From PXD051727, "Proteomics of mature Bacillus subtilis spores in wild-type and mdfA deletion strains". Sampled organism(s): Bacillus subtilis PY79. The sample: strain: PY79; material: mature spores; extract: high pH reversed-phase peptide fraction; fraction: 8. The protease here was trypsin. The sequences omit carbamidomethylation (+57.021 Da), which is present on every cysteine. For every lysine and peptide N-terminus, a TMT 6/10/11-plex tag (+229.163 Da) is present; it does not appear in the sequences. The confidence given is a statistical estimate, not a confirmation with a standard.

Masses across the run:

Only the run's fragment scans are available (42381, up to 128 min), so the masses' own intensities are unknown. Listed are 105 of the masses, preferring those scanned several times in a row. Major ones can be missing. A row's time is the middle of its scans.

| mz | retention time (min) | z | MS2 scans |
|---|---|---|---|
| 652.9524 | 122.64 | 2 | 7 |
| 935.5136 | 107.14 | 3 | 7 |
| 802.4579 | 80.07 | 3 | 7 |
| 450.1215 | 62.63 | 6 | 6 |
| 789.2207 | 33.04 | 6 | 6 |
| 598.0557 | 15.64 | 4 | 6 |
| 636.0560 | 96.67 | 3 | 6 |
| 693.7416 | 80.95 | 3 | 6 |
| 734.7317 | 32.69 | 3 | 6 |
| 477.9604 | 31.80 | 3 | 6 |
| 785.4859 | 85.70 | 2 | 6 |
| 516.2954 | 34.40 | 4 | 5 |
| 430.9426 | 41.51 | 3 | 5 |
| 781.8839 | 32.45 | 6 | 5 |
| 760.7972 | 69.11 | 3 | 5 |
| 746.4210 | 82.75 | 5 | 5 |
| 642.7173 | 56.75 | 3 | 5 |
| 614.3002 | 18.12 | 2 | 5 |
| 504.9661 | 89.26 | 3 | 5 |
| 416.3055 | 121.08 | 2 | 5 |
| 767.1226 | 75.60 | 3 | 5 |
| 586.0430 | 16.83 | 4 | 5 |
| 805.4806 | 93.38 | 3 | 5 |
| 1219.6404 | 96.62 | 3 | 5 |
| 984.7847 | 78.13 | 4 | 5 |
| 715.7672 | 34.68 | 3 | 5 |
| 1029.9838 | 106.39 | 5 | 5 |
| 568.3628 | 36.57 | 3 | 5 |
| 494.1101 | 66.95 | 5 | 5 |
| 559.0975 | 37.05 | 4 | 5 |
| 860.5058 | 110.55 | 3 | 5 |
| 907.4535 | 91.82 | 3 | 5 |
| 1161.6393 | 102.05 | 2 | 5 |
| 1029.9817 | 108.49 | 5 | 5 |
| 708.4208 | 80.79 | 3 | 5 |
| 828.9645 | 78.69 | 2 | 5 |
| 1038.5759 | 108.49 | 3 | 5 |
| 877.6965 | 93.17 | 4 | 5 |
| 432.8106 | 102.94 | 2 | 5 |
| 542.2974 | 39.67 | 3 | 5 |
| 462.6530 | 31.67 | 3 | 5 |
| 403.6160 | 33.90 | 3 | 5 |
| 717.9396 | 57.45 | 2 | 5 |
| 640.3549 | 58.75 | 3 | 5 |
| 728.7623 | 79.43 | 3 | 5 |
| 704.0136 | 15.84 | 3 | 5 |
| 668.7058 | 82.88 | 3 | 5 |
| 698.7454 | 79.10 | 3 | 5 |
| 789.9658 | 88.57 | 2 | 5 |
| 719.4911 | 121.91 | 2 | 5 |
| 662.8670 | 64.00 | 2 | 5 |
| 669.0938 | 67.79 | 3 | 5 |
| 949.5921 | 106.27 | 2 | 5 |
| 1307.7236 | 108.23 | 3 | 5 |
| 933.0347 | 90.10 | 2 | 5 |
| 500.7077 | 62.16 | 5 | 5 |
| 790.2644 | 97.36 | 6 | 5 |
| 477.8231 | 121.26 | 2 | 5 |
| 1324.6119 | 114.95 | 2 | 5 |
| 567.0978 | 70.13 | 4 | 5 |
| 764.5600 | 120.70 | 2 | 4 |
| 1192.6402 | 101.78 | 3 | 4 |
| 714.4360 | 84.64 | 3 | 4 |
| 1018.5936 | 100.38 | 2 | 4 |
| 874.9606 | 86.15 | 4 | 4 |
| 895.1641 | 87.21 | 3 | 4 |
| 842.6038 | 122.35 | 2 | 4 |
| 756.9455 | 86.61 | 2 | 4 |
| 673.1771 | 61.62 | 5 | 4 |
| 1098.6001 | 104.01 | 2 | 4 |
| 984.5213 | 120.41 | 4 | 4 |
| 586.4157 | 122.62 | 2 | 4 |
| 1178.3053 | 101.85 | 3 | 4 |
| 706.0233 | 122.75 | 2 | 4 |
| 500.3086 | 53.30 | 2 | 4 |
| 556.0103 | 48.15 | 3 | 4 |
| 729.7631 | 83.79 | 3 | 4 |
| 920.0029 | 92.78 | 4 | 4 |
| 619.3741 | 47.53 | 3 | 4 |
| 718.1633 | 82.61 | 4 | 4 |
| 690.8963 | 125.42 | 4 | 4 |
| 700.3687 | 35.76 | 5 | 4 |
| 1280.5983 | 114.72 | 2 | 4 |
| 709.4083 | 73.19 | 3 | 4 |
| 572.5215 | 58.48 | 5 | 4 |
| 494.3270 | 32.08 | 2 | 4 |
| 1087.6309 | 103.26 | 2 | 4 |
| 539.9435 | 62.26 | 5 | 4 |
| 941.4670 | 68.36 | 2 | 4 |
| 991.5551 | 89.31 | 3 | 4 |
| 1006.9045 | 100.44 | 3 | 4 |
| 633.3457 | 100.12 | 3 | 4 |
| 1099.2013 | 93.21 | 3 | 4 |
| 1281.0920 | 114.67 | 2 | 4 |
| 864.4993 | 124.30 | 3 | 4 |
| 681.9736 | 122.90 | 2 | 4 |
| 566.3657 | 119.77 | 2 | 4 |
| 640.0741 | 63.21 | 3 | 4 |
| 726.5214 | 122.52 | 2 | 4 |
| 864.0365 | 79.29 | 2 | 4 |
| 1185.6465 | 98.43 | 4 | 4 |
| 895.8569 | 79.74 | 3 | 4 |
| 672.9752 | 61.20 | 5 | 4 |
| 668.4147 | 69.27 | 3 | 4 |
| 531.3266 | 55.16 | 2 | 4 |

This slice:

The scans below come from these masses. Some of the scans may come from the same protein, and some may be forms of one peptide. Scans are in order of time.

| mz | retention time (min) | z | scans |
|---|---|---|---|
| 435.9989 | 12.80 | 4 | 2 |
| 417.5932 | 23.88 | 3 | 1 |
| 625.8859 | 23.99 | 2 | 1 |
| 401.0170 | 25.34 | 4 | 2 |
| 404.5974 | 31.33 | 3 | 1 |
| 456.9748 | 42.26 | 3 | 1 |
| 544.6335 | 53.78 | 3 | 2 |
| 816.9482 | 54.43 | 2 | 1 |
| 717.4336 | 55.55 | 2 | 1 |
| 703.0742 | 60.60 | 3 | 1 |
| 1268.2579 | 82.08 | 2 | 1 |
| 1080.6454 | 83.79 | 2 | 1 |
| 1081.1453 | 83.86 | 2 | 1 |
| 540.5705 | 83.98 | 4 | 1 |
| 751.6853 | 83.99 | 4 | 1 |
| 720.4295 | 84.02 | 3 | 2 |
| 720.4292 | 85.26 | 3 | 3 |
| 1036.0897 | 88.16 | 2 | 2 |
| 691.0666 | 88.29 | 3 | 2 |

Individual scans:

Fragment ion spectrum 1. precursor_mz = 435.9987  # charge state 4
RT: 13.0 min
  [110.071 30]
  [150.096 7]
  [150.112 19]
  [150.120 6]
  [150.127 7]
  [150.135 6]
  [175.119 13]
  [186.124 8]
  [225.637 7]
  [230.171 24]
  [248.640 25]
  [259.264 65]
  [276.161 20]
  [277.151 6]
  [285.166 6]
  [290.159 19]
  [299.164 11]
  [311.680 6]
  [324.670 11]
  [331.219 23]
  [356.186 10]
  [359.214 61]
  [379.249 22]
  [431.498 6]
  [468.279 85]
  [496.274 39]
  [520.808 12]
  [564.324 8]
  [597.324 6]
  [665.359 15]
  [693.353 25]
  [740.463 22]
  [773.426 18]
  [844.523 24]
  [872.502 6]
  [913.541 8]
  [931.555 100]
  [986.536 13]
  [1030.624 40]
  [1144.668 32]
Hits:
- EHTNVSSPQKR | 99%
Assigned peaks:
* 175.119 = y1
* 379.249 = y4(2+)
* 844.523 = y5
* 931.555 = y6
* 1030.624 = y7
* 1144.668 = y8
* 359.214 = b1
* 496.274 = b2
* 248.640 = b2(2+)
* 597.324 = b3
* 299.164 = b3(2+)
* 356.186 = b4(2+)
* 740.463 = y4-NH3
* 913.541 = y6-H2O
* 564.324 = y8-NH3(2+)
* 290.159 = b3-H2O(2+)
* 693.353 = b4-H2O
* 331.219 = a1
* 468.279 = a2
* 431.498 = precursor-H2O(4+)
* 110.071 = imm(H)
* 230.171 = intact tag

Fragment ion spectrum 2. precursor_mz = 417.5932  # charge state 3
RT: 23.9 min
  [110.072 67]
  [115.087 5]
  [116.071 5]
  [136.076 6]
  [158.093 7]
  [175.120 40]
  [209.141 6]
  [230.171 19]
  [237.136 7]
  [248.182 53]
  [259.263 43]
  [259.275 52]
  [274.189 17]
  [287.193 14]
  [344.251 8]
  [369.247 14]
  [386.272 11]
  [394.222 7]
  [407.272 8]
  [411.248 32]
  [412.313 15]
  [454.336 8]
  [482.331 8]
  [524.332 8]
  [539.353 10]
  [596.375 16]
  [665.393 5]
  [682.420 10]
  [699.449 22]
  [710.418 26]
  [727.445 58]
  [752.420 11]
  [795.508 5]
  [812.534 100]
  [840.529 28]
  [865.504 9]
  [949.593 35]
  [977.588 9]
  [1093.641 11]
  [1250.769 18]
Hits:
- RIGGNLHVR | 99%
Assigned peaks:
* 175.120 = y1
* 274.189 = y2
* 411.248 = y3
* 524.332 = y4
* 752.420 = y7
* 865.504 = y8
* 386.272 = b1
* 727.445 = b5
* 840.529 = b6
* 977.588 = b7
* 158.093 = y1-NH3
* 394.222 = y3-NH3
* 482.331 = b2-NH3
* 539.353 = b3-NH3
* 596.375 = b4-NH3
* 710.418 = b5-NH3
* 699.449 = a5
* 812.534 = a6
* 949.593 = a7
* 1250.769 = precursor
* 209.141 = int(HV-CO)
* 237.136 = int(HV)
* 110.072 = imm(H)
* 230.171 = intact tag

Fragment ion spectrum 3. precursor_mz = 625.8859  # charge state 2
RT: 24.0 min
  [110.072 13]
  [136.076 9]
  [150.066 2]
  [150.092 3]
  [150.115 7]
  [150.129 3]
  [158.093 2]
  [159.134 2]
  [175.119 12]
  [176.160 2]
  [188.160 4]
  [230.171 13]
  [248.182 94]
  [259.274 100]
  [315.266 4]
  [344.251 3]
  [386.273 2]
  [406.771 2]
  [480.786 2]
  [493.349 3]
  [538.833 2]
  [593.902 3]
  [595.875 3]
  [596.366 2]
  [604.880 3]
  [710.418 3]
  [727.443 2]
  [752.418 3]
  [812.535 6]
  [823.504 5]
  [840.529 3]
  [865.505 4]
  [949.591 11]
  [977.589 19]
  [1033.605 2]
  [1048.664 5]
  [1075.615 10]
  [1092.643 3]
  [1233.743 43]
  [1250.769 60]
Same neutral mass as scan 2, in a different charge state and at about the same time. The peaks in common include that scan's b1, b5, b6, b7, y1, y7 and y8.
Hits:
- RIGGNLHVR | 99%
Assigned peaks:
* 175.119 = y1
* 752.418 = y7
* 865.505 = y8
* 386.273 = b1
* 727.443 = b5
* 840.529 = b6
* 977.589 = b7
* 538.833 = b8(2+)
* 158.093 = y1-NH3
* 710.418 = b5-NH3
* 823.504 = b6-NH3
* 480.786 = b7-NH3(2+)
* 812.535 = a6
* 949.591 = a7
* 1250.769 = precursor
* 110.072 = imm(H)
* 230.171 = intact tag

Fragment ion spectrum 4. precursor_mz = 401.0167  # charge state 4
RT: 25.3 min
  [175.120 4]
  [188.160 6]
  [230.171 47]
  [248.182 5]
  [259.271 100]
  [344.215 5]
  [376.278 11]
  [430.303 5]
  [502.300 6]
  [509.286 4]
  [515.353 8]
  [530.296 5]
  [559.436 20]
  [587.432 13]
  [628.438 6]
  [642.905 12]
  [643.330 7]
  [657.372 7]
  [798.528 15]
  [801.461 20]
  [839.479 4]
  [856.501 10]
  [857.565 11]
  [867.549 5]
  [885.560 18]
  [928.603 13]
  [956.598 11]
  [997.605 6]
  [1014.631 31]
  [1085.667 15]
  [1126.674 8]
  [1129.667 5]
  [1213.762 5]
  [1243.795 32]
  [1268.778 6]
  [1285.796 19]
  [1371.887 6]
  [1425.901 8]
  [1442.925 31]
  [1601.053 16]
Hits:
- KPNSALRK | 99%
Assigned peaks:
* 376.278 = y1
* 1014.631 = y7
* 587.432 = b1
* 798.528 = b3
* 885.560 = b4
* 956.598 = b5
* 515.353 = y2-NH3
* 628.438 = y3-NH3
* 997.605 = y7-NH3
* 867.549 = b4-H2O
* 559.436 = a1
* 857.565 = a4
* 928.603 = a5
* 1601.053 = precursor
* 230.171 = intact tag

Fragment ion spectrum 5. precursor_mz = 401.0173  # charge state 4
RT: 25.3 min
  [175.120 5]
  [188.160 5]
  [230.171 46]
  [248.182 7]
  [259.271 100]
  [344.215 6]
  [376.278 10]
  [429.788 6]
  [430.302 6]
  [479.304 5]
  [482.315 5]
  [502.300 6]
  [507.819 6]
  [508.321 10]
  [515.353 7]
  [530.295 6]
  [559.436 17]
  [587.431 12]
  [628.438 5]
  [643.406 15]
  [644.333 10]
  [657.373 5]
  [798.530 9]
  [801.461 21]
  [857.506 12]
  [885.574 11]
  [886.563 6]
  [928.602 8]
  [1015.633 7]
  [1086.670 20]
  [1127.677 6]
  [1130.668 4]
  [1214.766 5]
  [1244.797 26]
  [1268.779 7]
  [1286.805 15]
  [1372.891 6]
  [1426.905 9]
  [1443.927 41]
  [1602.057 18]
Same precursor as scan 4 and at about the same time. The peaks in common include that scan's b1, b3 and y1.
Hits:
- KPNSALRK | 90%
Assigned peaks:
* 376.278 = y1
* 507.819 = y7(2+)
* 587.431 = b1
* 798.530 = b3
* 515.353 = y2-NH3
* 628.438 = y3-NH3
* 559.436 = a1
* 230.171 = intact tag

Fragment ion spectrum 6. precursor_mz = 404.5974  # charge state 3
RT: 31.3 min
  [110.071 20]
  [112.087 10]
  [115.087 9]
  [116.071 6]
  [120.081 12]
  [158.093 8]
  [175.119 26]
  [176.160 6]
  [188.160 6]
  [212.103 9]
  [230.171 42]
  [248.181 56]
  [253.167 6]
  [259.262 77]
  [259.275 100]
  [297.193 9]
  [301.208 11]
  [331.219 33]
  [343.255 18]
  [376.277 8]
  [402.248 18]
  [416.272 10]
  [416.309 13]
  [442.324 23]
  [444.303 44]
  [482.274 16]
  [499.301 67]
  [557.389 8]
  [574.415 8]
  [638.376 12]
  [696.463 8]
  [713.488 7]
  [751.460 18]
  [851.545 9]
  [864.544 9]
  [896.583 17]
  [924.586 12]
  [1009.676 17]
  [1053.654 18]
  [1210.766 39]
Hits:
- TIIRPGGLR | 99%
Assigned peaks:
* 175.119 = y1
* 402.248 = y4
* 499.301 = y5
* 331.219 = b1
* 444.303 = b2
* 557.389 = b3
* 713.488 = b4
* 924.586 = b7
* 158.093 = y1-NH3
* 482.274 = y5-NH3
* 638.376 = y6-NH3
* 751.460 = y7-NH3
* 864.544 = y8-NH3
* 696.463 = b4-NH3
* 416.309 = a2
* 212.103 = int(PGG)
* 112.087 = imm(R-NH3)
* 230.171 = intact tag

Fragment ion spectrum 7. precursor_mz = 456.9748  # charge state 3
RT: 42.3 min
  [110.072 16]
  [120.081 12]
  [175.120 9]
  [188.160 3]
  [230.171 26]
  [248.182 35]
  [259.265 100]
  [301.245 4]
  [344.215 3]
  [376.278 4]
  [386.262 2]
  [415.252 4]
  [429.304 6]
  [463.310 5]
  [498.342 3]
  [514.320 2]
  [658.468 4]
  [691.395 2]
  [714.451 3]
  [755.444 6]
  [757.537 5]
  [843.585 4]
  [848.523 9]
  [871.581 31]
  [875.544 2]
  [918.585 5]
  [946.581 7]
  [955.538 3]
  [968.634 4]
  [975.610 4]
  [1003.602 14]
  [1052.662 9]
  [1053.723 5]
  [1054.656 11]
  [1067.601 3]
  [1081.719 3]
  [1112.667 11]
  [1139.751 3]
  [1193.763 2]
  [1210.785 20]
Hits:
- AKVNPLLR | 90%
Assigned peaks:
* 175.120 = y1
* 498.342 = y4
* 658.468 = b2
* 757.537 = b3
* 871.581 = b4
* 968.634 = b5
* 1081.719 = b6
* 843.585 = a4
* 1053.723 = a6
* 230.171 = intact tag

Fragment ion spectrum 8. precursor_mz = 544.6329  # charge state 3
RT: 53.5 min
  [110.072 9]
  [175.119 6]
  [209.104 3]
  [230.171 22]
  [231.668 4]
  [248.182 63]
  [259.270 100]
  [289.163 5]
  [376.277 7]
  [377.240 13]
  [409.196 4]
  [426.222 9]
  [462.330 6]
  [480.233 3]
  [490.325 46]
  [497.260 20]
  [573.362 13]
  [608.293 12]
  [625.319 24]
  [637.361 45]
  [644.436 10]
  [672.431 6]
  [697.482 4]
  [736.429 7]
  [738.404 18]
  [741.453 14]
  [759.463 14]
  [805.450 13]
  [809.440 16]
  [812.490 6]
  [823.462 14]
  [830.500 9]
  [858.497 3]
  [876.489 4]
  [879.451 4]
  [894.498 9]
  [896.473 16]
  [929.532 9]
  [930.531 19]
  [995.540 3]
Hits:
- FIM(+15.99)VSALQAHNR | 99%
Assigned peaks:
* 175.119 = y1
* 289.163 = y2
* 426.222 = y3
* 497.260 = y4
* 625.319 = y5
* 738.404 = y6
* 809.440 = y7
* 896.473 = y8
* 995.540 = y9
* 377.240 = b1
* 490.325 = b2
* 637.361 = b3
* 736.429 = b4
* 823.462 = b5
* 894.498 = b6
* 409.196 = y3-NH3
* 480.233 = y4-NH3
* 608.293 = y5-NH3
* 879.451 = y8-NH3
* 573.362 = b3-CH4SO
* 672.431 = b4-CH4SO
* 759.463 = b5-CH4SO
* 805.450 = b5-H2O
* 830.500 = b6-CH4SO
* 876.489 = b6-H2O
* 462.330 = a2
* 209.104 = int(AH)
* 110.072 = imm(H)
* 230.171 = intact tag

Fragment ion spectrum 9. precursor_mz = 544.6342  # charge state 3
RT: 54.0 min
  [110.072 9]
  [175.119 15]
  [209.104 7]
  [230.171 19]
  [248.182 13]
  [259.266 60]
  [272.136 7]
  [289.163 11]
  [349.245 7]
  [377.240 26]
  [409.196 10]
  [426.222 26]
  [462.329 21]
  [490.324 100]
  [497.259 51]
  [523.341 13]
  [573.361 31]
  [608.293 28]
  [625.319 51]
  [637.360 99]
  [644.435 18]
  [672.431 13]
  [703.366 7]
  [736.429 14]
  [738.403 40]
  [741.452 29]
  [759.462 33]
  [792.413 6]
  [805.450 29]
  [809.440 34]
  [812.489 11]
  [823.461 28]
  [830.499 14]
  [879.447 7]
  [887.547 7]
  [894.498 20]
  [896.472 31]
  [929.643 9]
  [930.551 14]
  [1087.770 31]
Same precursor as scan 8. Recurring here: scan 8's y1, y2, y3, y4, y5, y6, y7 and y8.
Hits:
- FIM(+15.99)VSALQAHNR | 99%
Assigned peaks:
* 175.119 = y1
* 289.163 = y2
* 426.222 = y3
* 497.259 = y4
* 625.319 = y5
* 738.403 = y6
* 809.440 = y7
* 896.472 = y8
* 377.240 = b1
* 490.324 = b2
* 637.360 = b3
* 736.429 = b4
* 823.461 = b5
* 894.498 = b6
* 272.136 = y2-NH3
* 409.196 = y3-NH3
* 608.293 = y5-NH3
* 792.413 = y7-NH3
* 879.447 = y8-NH3
* 573.361 = b3-CH4SO
* 672.431 = b4-CH4SO
* 759.462 = b5-CH4SO
* 805.450 = b5-H2O
* 830.499 = b6-CH4SO
* 349.245 = a1
* 462.329 = a2
* 209.104 = int(AH)
* 110.072 = imm(H)
* 230.171 = intact tag

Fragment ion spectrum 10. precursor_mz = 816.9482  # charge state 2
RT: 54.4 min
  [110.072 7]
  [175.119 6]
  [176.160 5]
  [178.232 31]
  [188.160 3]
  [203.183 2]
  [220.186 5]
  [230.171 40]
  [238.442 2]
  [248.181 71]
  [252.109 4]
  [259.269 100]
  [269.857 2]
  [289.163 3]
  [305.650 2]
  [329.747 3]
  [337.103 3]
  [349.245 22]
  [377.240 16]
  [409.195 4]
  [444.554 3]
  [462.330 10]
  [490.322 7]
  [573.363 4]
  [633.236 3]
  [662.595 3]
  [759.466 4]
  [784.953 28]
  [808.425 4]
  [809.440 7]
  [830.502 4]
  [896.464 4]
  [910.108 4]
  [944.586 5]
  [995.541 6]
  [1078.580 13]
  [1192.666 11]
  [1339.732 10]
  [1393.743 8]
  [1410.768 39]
Hits:
- FIM(+15.99)VSALQAHNR via the M+1 peak | 90%
Assigned peaks:
* 175.119 = y1
* 289.163 = y2
* 809.440 = y7
* 896.464 = y8
* 995.541 = y9
* 377.240 = b1
* 490.322 = b2
* 409.195 = y3-NH3
* 1078.580 = y10-CH4SO
* 573.363 = b3-CH4SO
* 759.466 = b5-CH4SO
* 830.502 = b6-CH4SO
* 349.245 = a1
* 462.330 = a2
* 110.072 = imm(H)
* 230.171 = intact tag

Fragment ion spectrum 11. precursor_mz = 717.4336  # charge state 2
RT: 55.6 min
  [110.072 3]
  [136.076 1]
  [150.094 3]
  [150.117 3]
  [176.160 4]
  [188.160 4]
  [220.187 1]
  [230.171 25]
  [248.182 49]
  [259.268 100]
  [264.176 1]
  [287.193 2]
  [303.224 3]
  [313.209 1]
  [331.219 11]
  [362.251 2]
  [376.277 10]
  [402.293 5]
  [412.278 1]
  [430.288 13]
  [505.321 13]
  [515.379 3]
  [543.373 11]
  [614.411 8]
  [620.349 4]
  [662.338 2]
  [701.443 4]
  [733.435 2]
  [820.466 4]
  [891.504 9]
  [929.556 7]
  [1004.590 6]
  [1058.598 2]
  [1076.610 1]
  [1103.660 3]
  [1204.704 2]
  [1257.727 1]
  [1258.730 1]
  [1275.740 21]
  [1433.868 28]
Hits:
- TVIASLDEK | 99%
Assigned peaks:
* 376.277 = y1
* 505.321 = y2
* 620.349 = y3
* 733.435 = y4
* 820.466 = y5
* 891.504 = y6
* 1004.590 = y7
* 1103.660 = y8
* 331.219 = b1
* 430.288 = b2
* 543.373 = b3
* 614.411 = b4
* 701.443 = b5
* 929.556 = b7
* 1058.598 = b8
* 412.278 = b2-H2O
* 303.224 = a1
* 402.293 = a2
* 515.379 = a3
* 1433.868 = precursor
* 230.171 = intact tag

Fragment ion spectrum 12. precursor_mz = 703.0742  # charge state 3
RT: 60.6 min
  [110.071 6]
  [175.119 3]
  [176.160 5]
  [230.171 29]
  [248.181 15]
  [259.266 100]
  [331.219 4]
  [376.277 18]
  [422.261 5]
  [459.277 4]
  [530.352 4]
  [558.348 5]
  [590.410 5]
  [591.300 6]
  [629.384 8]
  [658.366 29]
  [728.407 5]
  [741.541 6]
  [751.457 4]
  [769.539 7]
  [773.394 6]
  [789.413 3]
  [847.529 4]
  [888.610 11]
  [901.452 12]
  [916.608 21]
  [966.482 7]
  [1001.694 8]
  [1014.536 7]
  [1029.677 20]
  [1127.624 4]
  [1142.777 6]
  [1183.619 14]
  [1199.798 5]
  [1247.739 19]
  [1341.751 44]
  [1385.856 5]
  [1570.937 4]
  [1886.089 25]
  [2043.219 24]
Hits:
- M(+15.99)KVFLIGAN(+0.98)GQIGQR | 90%
Assigned peaks:
* 175.119 = y1
* 658.366 = y6
* 773.394 = y7
* 901.452 = y9
* 1014.536 = y10
* 1127.624 = y11
* 769.539 = b3-CH4SO
* 916.608 = b4-CH4SO
* 1142.777 = b6-CH4SO
* 1199.798 = b7-CH4SO
* 1385.856 = b9-CH4SO
* 1570.937 = b11-CH4SO
* 230.171 = intact tag

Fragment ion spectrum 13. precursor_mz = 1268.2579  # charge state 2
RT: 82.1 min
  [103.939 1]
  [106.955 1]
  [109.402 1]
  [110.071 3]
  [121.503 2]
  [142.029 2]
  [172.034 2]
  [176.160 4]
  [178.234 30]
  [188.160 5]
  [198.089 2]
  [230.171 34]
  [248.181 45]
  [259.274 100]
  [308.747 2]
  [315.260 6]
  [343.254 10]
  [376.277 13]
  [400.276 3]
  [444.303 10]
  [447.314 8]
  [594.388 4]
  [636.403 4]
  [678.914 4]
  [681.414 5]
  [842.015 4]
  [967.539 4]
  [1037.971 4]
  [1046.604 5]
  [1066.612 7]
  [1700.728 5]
Hits: no confident match

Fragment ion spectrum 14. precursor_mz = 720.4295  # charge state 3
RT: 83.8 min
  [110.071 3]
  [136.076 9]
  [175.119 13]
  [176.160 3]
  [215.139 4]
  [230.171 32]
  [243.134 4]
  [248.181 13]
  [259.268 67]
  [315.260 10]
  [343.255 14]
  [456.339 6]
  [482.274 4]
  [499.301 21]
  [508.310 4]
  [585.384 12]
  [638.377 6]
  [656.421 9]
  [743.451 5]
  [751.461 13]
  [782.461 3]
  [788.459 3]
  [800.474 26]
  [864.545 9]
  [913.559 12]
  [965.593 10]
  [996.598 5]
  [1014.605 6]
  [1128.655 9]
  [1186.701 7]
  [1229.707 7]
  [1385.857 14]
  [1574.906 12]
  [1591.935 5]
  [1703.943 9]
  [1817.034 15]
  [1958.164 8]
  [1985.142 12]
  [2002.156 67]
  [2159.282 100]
Hits:
- ILEASGLTYTIIRPGGLR | 99%
Assigned peaks:
* 175.119 = y1
* 499.301 = y5
* 1574.906 = y15
* 1703.943 = y16
* 1817.034 = y17
* 343.255 = b1
* 456.339 = b2
* 585.384 = b3
* 656.421 = b4
* 743.451 = b5
* 800.474 = b6
* 913.559 = b7
* 1014.605 = b8
* 482.274 = y5-NH3
* 638.377 = y6-NH3
* 751.461 = y7-NH3
* 864.545 = y8-NH3
* 965.593 = y9-NH3
* 1128.655 = y10-NH3
* 1229.707 = y11-NH3
* 782.461 = b6-H2O
* 996.598 = b8-H2O
* 315.260 = a1
* 2159.282 = precursor
* 215.139 = int(LT)
* 243.134 = int(LE)
* 136.076 = imm(Y)
* 230.171 = intact tag

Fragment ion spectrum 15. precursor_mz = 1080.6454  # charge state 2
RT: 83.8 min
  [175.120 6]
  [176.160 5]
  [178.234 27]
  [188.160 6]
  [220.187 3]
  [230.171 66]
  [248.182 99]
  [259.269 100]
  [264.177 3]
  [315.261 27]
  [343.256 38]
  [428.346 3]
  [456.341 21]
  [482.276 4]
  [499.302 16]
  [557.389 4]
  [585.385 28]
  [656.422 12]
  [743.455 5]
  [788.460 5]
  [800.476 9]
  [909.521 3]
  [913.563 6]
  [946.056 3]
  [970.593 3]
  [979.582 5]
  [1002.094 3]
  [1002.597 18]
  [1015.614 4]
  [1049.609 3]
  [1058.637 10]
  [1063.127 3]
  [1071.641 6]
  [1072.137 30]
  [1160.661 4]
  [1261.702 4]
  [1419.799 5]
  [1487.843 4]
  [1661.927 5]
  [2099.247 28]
Hits:
- ILEASGLTYTIIRPGGLR via the M+1 peak | 99%
Assigned peaks:
* 175.120 = y1
* 499.302 = y5
* 343.256 = b1
* 456.341 = b2
* 585.385 = b3
* 656.422 = b4
* 743.455 = b5
* 800.476 = b6
* 913.563 = b7
* 482.276 = y5-NH3
* 315.261 = a1
* 428.346 = a2
* 557.389 = a3
* 1071.641 = precursor-NH3(2+)
* 230.171 = intact tag
* 1072.137 = precursor-NH3(2+) isotope

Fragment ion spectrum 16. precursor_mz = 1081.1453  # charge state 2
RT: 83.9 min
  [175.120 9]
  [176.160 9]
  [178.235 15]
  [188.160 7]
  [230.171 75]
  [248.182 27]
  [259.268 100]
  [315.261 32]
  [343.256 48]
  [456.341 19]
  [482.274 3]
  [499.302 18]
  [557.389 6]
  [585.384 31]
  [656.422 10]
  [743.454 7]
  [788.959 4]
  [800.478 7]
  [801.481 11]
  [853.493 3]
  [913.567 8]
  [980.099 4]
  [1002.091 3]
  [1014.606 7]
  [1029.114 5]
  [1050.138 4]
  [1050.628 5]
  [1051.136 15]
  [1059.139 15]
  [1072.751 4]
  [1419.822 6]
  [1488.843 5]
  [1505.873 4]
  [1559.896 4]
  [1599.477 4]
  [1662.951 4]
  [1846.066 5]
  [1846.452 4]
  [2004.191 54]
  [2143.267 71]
Hits:
- ILEASGLTYTIIRPGGLR via the M+2 peak | 99%
Assigned peaks:
* 175.120 = y1
* 499.302 = y5
* 343.256 = b1
* 456.341 = b2
* 585.384 = b3
* 656.422 = b4
* 743.454 = b5
* 800.478 = b6
* 913.567 = b7
* 1014.606 = b8
* 482.274 = y5-NH3
* 315.261 = a1
* 557.389 = a3
* 230.171 = intact tag
* 801.481 = b6 isotope

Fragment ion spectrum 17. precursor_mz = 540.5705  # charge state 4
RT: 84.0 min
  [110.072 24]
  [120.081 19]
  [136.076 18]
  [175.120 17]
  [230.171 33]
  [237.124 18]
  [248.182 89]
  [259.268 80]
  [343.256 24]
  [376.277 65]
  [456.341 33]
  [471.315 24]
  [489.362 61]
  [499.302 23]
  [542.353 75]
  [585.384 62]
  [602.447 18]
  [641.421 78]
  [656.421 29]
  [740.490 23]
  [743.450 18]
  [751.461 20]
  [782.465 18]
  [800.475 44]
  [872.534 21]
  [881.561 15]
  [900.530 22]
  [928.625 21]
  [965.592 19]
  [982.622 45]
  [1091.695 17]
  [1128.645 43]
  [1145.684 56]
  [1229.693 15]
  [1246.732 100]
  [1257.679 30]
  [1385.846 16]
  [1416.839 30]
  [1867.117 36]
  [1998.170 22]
The same neutral mass as scan 14, in a different charge state and at about the same time. Shared peaks include scan 14's b1, b2, b3, b4, b5, b6, y1 and y5.
Hits:
- ILEASGLTYTIIRPGGLR | 90%
Assigned peaks:
* 175.120 = y1
* 499.302 = y5
* 982.622 = y9
* 1145.684 = y10
* 1246.732 = y11
* 1416.839 = y13
* 343.256 = b1
* 456.341 = b2
* 585.384 = b3
* 656.421 = b4
* 743.450 = b5
* 800.475 = b6
* 751.461 = y7-NH3
* 965.592 = y9-NH3
* 782.465 = b6-H2O
* 136.076 = imm(Y)
* 230.171 = intact tag

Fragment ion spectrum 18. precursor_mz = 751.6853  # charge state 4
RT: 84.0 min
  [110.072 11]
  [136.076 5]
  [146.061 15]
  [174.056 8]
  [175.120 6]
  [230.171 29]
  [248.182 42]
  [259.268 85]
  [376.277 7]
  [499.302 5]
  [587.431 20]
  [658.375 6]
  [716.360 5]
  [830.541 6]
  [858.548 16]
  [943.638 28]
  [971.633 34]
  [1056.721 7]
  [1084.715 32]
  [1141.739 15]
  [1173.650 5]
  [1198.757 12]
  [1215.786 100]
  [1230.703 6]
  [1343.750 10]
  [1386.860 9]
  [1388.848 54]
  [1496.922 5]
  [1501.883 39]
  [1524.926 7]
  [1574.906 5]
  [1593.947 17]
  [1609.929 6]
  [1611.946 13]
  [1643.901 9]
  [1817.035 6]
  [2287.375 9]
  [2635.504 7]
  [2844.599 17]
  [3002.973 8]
Hits:
- HYADKILEASGLTYTIIRPGGLR via the M+1 peak | 90%
Assigned peaks:
* 175.120 = y1
* 499.302 = y5
* 1574.906 = y15
* 1817.035 = y17
* 2287.375 = y19
* 716.360 = b4
* 110.072 = imm(H)
* 136.076 = imm(Y)
* 230.171 = intact tag

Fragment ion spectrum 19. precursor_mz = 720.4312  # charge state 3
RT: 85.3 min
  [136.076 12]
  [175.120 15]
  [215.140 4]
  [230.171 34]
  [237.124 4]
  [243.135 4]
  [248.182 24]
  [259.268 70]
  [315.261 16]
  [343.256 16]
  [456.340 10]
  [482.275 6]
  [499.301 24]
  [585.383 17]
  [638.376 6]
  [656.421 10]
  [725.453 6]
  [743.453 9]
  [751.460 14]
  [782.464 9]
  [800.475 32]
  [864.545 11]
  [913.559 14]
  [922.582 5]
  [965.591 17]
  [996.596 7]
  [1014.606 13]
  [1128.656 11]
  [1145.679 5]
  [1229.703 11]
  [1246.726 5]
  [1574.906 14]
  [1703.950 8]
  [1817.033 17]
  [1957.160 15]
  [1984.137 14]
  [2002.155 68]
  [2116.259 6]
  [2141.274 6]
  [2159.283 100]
Same precursor as scan 14. The peaks in common include that scan's b6, b7, b8, y1, y5, y15, y16 and y17.
Hits:
- ILEASGLTYTIIRPGGLR | 99%
Assigned peaks:
* 175.120 = y1
* 499.301 = y5
* 1145.679 = y10
* 1246.726 = y11
* 1574.906 = y15
* 1703.950 = y16
* 1817.033 = y17
* 343.256 = b1
* 456.340 = b2
* 585.383 = b3
* 656.421 = b4
* 743.453 = b5
* 800.475 = b6
* 913.559 = b7
* 1014.606 = b8
* 482.275 = y5-NH3
* 638.376 = y6-NH3
* 751.460 = y7-NH3
* 864.545 = y8-NH3
* 965.591 = y9-NH3
* 1128.656 = y10-NH3
* 1229.703 = y11-NH3
* 782.464 = b6-H2O
* 996.596 = b8-H2O
* 315.261 = a1
* 2159.283 = precursor
* 215.140 = int(LT)
* 243.135 = int(LE)
* 136.076 = imm(Y)
* 230.171 = intact tag

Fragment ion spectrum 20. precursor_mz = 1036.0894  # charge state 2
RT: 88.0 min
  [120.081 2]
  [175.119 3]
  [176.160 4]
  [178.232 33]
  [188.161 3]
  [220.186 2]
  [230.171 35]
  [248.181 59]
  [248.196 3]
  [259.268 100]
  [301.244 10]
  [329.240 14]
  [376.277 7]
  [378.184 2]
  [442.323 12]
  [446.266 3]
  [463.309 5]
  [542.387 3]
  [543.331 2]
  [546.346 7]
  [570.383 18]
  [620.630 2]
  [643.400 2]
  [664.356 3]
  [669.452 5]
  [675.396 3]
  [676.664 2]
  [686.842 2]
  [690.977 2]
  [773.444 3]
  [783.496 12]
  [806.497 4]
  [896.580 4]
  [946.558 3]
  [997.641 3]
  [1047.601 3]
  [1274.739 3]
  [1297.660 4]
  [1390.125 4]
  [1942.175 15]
Hits:
- VLQVNLTGM(+15.99)FLM(+15.99)SK | 99%
Assigned peaks:
* 376.277 = y1
* 463.309 = y2
* 329.240 = b1
* 442.323 = b2
* 570.383 = b3
* 669.452 = b4
* 783.496 = b5
* 896.580 = b6
* 546.346 = y3-CH4SO
* 806.497 = y5-CH4SO
* 301.244 = a1
* 542.387 = a3
* 120.081 = imm(F)
* 230.171 = intact tag

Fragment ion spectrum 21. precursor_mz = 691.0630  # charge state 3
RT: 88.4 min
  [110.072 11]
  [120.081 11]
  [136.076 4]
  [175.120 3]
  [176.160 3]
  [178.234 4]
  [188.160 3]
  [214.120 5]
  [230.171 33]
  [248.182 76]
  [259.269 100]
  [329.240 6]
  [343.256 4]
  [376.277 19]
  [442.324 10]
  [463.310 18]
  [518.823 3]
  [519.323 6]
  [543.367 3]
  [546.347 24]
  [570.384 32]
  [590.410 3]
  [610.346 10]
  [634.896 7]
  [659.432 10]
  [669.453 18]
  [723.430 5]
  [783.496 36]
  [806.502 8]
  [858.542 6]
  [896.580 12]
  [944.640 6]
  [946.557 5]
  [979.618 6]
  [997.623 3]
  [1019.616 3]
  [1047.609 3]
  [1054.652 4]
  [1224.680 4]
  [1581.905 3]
Same neutral mass as scan 20, in a different charge state and at about the same time. Shared peaks include scan 20's b1, b2, b3, b4, b5, b6, y1 and y2.
Hits:
- VLQVNLTGM(+15.99)FLM(+15.99)SK | 99%
Assigned peaks:
* 376.277 = y1
* 463.310 = y2
* 610.346 = y3
* 723.430 = y4
* 329.240 = b1
* 442.324 = b2
* 570.384 = b3
* 669.453 = b4
* 783.496 = b5
* 896.580 = b6
* 997.623 = b7
* 1054.652 = b8
* 546.347 = y3-CH4SO
* 659.432 = y4-CH4SO
* 806.502 = y5-CH4SO
* 979.618 = b7-H2O
* 120.081 = imm(F)
* 230.171 = intact tag

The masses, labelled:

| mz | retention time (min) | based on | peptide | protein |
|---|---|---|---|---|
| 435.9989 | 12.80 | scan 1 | EHTNVSSPQKR | rpsL |
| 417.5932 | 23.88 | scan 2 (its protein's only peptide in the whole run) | RIGGNLHVR | mcsA (rests on one peptide) |
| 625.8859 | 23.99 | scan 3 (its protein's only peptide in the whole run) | RIGGNLHVR | mcsA (rests on one peptide) |
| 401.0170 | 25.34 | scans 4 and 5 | KPNSALRK | rpsL |
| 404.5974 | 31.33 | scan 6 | TIIRPGGLR | yhfK |
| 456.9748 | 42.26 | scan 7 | AKVNPLLR | bacC |
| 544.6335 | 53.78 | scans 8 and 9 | FIM(+15.99)VSALQAHNR | yhfK |
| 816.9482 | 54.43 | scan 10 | FIM(+15.99)VSALQAHNR via the M+1 peak | yhfK |
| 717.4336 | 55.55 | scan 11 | TVIASLDEK | yhfK |
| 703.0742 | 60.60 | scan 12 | M(+15.99)KVFLIGAN(+0.98)GQIGQR | yhfK |
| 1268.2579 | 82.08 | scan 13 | no label | - |
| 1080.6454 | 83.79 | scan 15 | ILEASGLTYTIIRPGGLR via the M+1 peak | yhfK |
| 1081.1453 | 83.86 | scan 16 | ILEASGLTYTIIRPGGLR via the M+2 peak | yhfK |
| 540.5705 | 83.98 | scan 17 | ILEASGLTYTIIRPGGLR | yhfK |
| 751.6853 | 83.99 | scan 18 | HYADKILEASGLTYTIIRPGGLR via the M+1 peak | yhfK |
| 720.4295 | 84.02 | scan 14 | ILEASGLTYTIIRPGGLR | yhfK |
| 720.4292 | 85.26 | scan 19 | ILEASGLTYTIIRPGGLR | yhfK |
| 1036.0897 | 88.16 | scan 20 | VLQVNLTGM(+15.99)FLM(+15.99)SK | bacC |
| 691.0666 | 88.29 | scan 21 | VLQVNLTGM(+15.99)FLM(+15.99)SK | bacC |

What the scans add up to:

- Scans 1, 4 and 5: 2 peptides of Small ribosomal subunit protein uS12 (rpsL, P21472). These scans cover residues 34-44 and 57-64 of its 138 residues.
- Scans 6, 8, 9, 10, 11, 12, 14, 15, 16, 17, 18 and 19: 6 peptides of Uncharacterized sugar epimerase YhfK (yhfK, O07609). These scans cover residues 1-15, 108-119, 134-156 and 183-191 of its 214 residues.
- Scans 7, 20 and 21: 2 peptides of Dihydroanticapsin 7-dehydrogenase (bacC, P39640). These scans cover residues 107-120 and 210-217 of its 253 residues.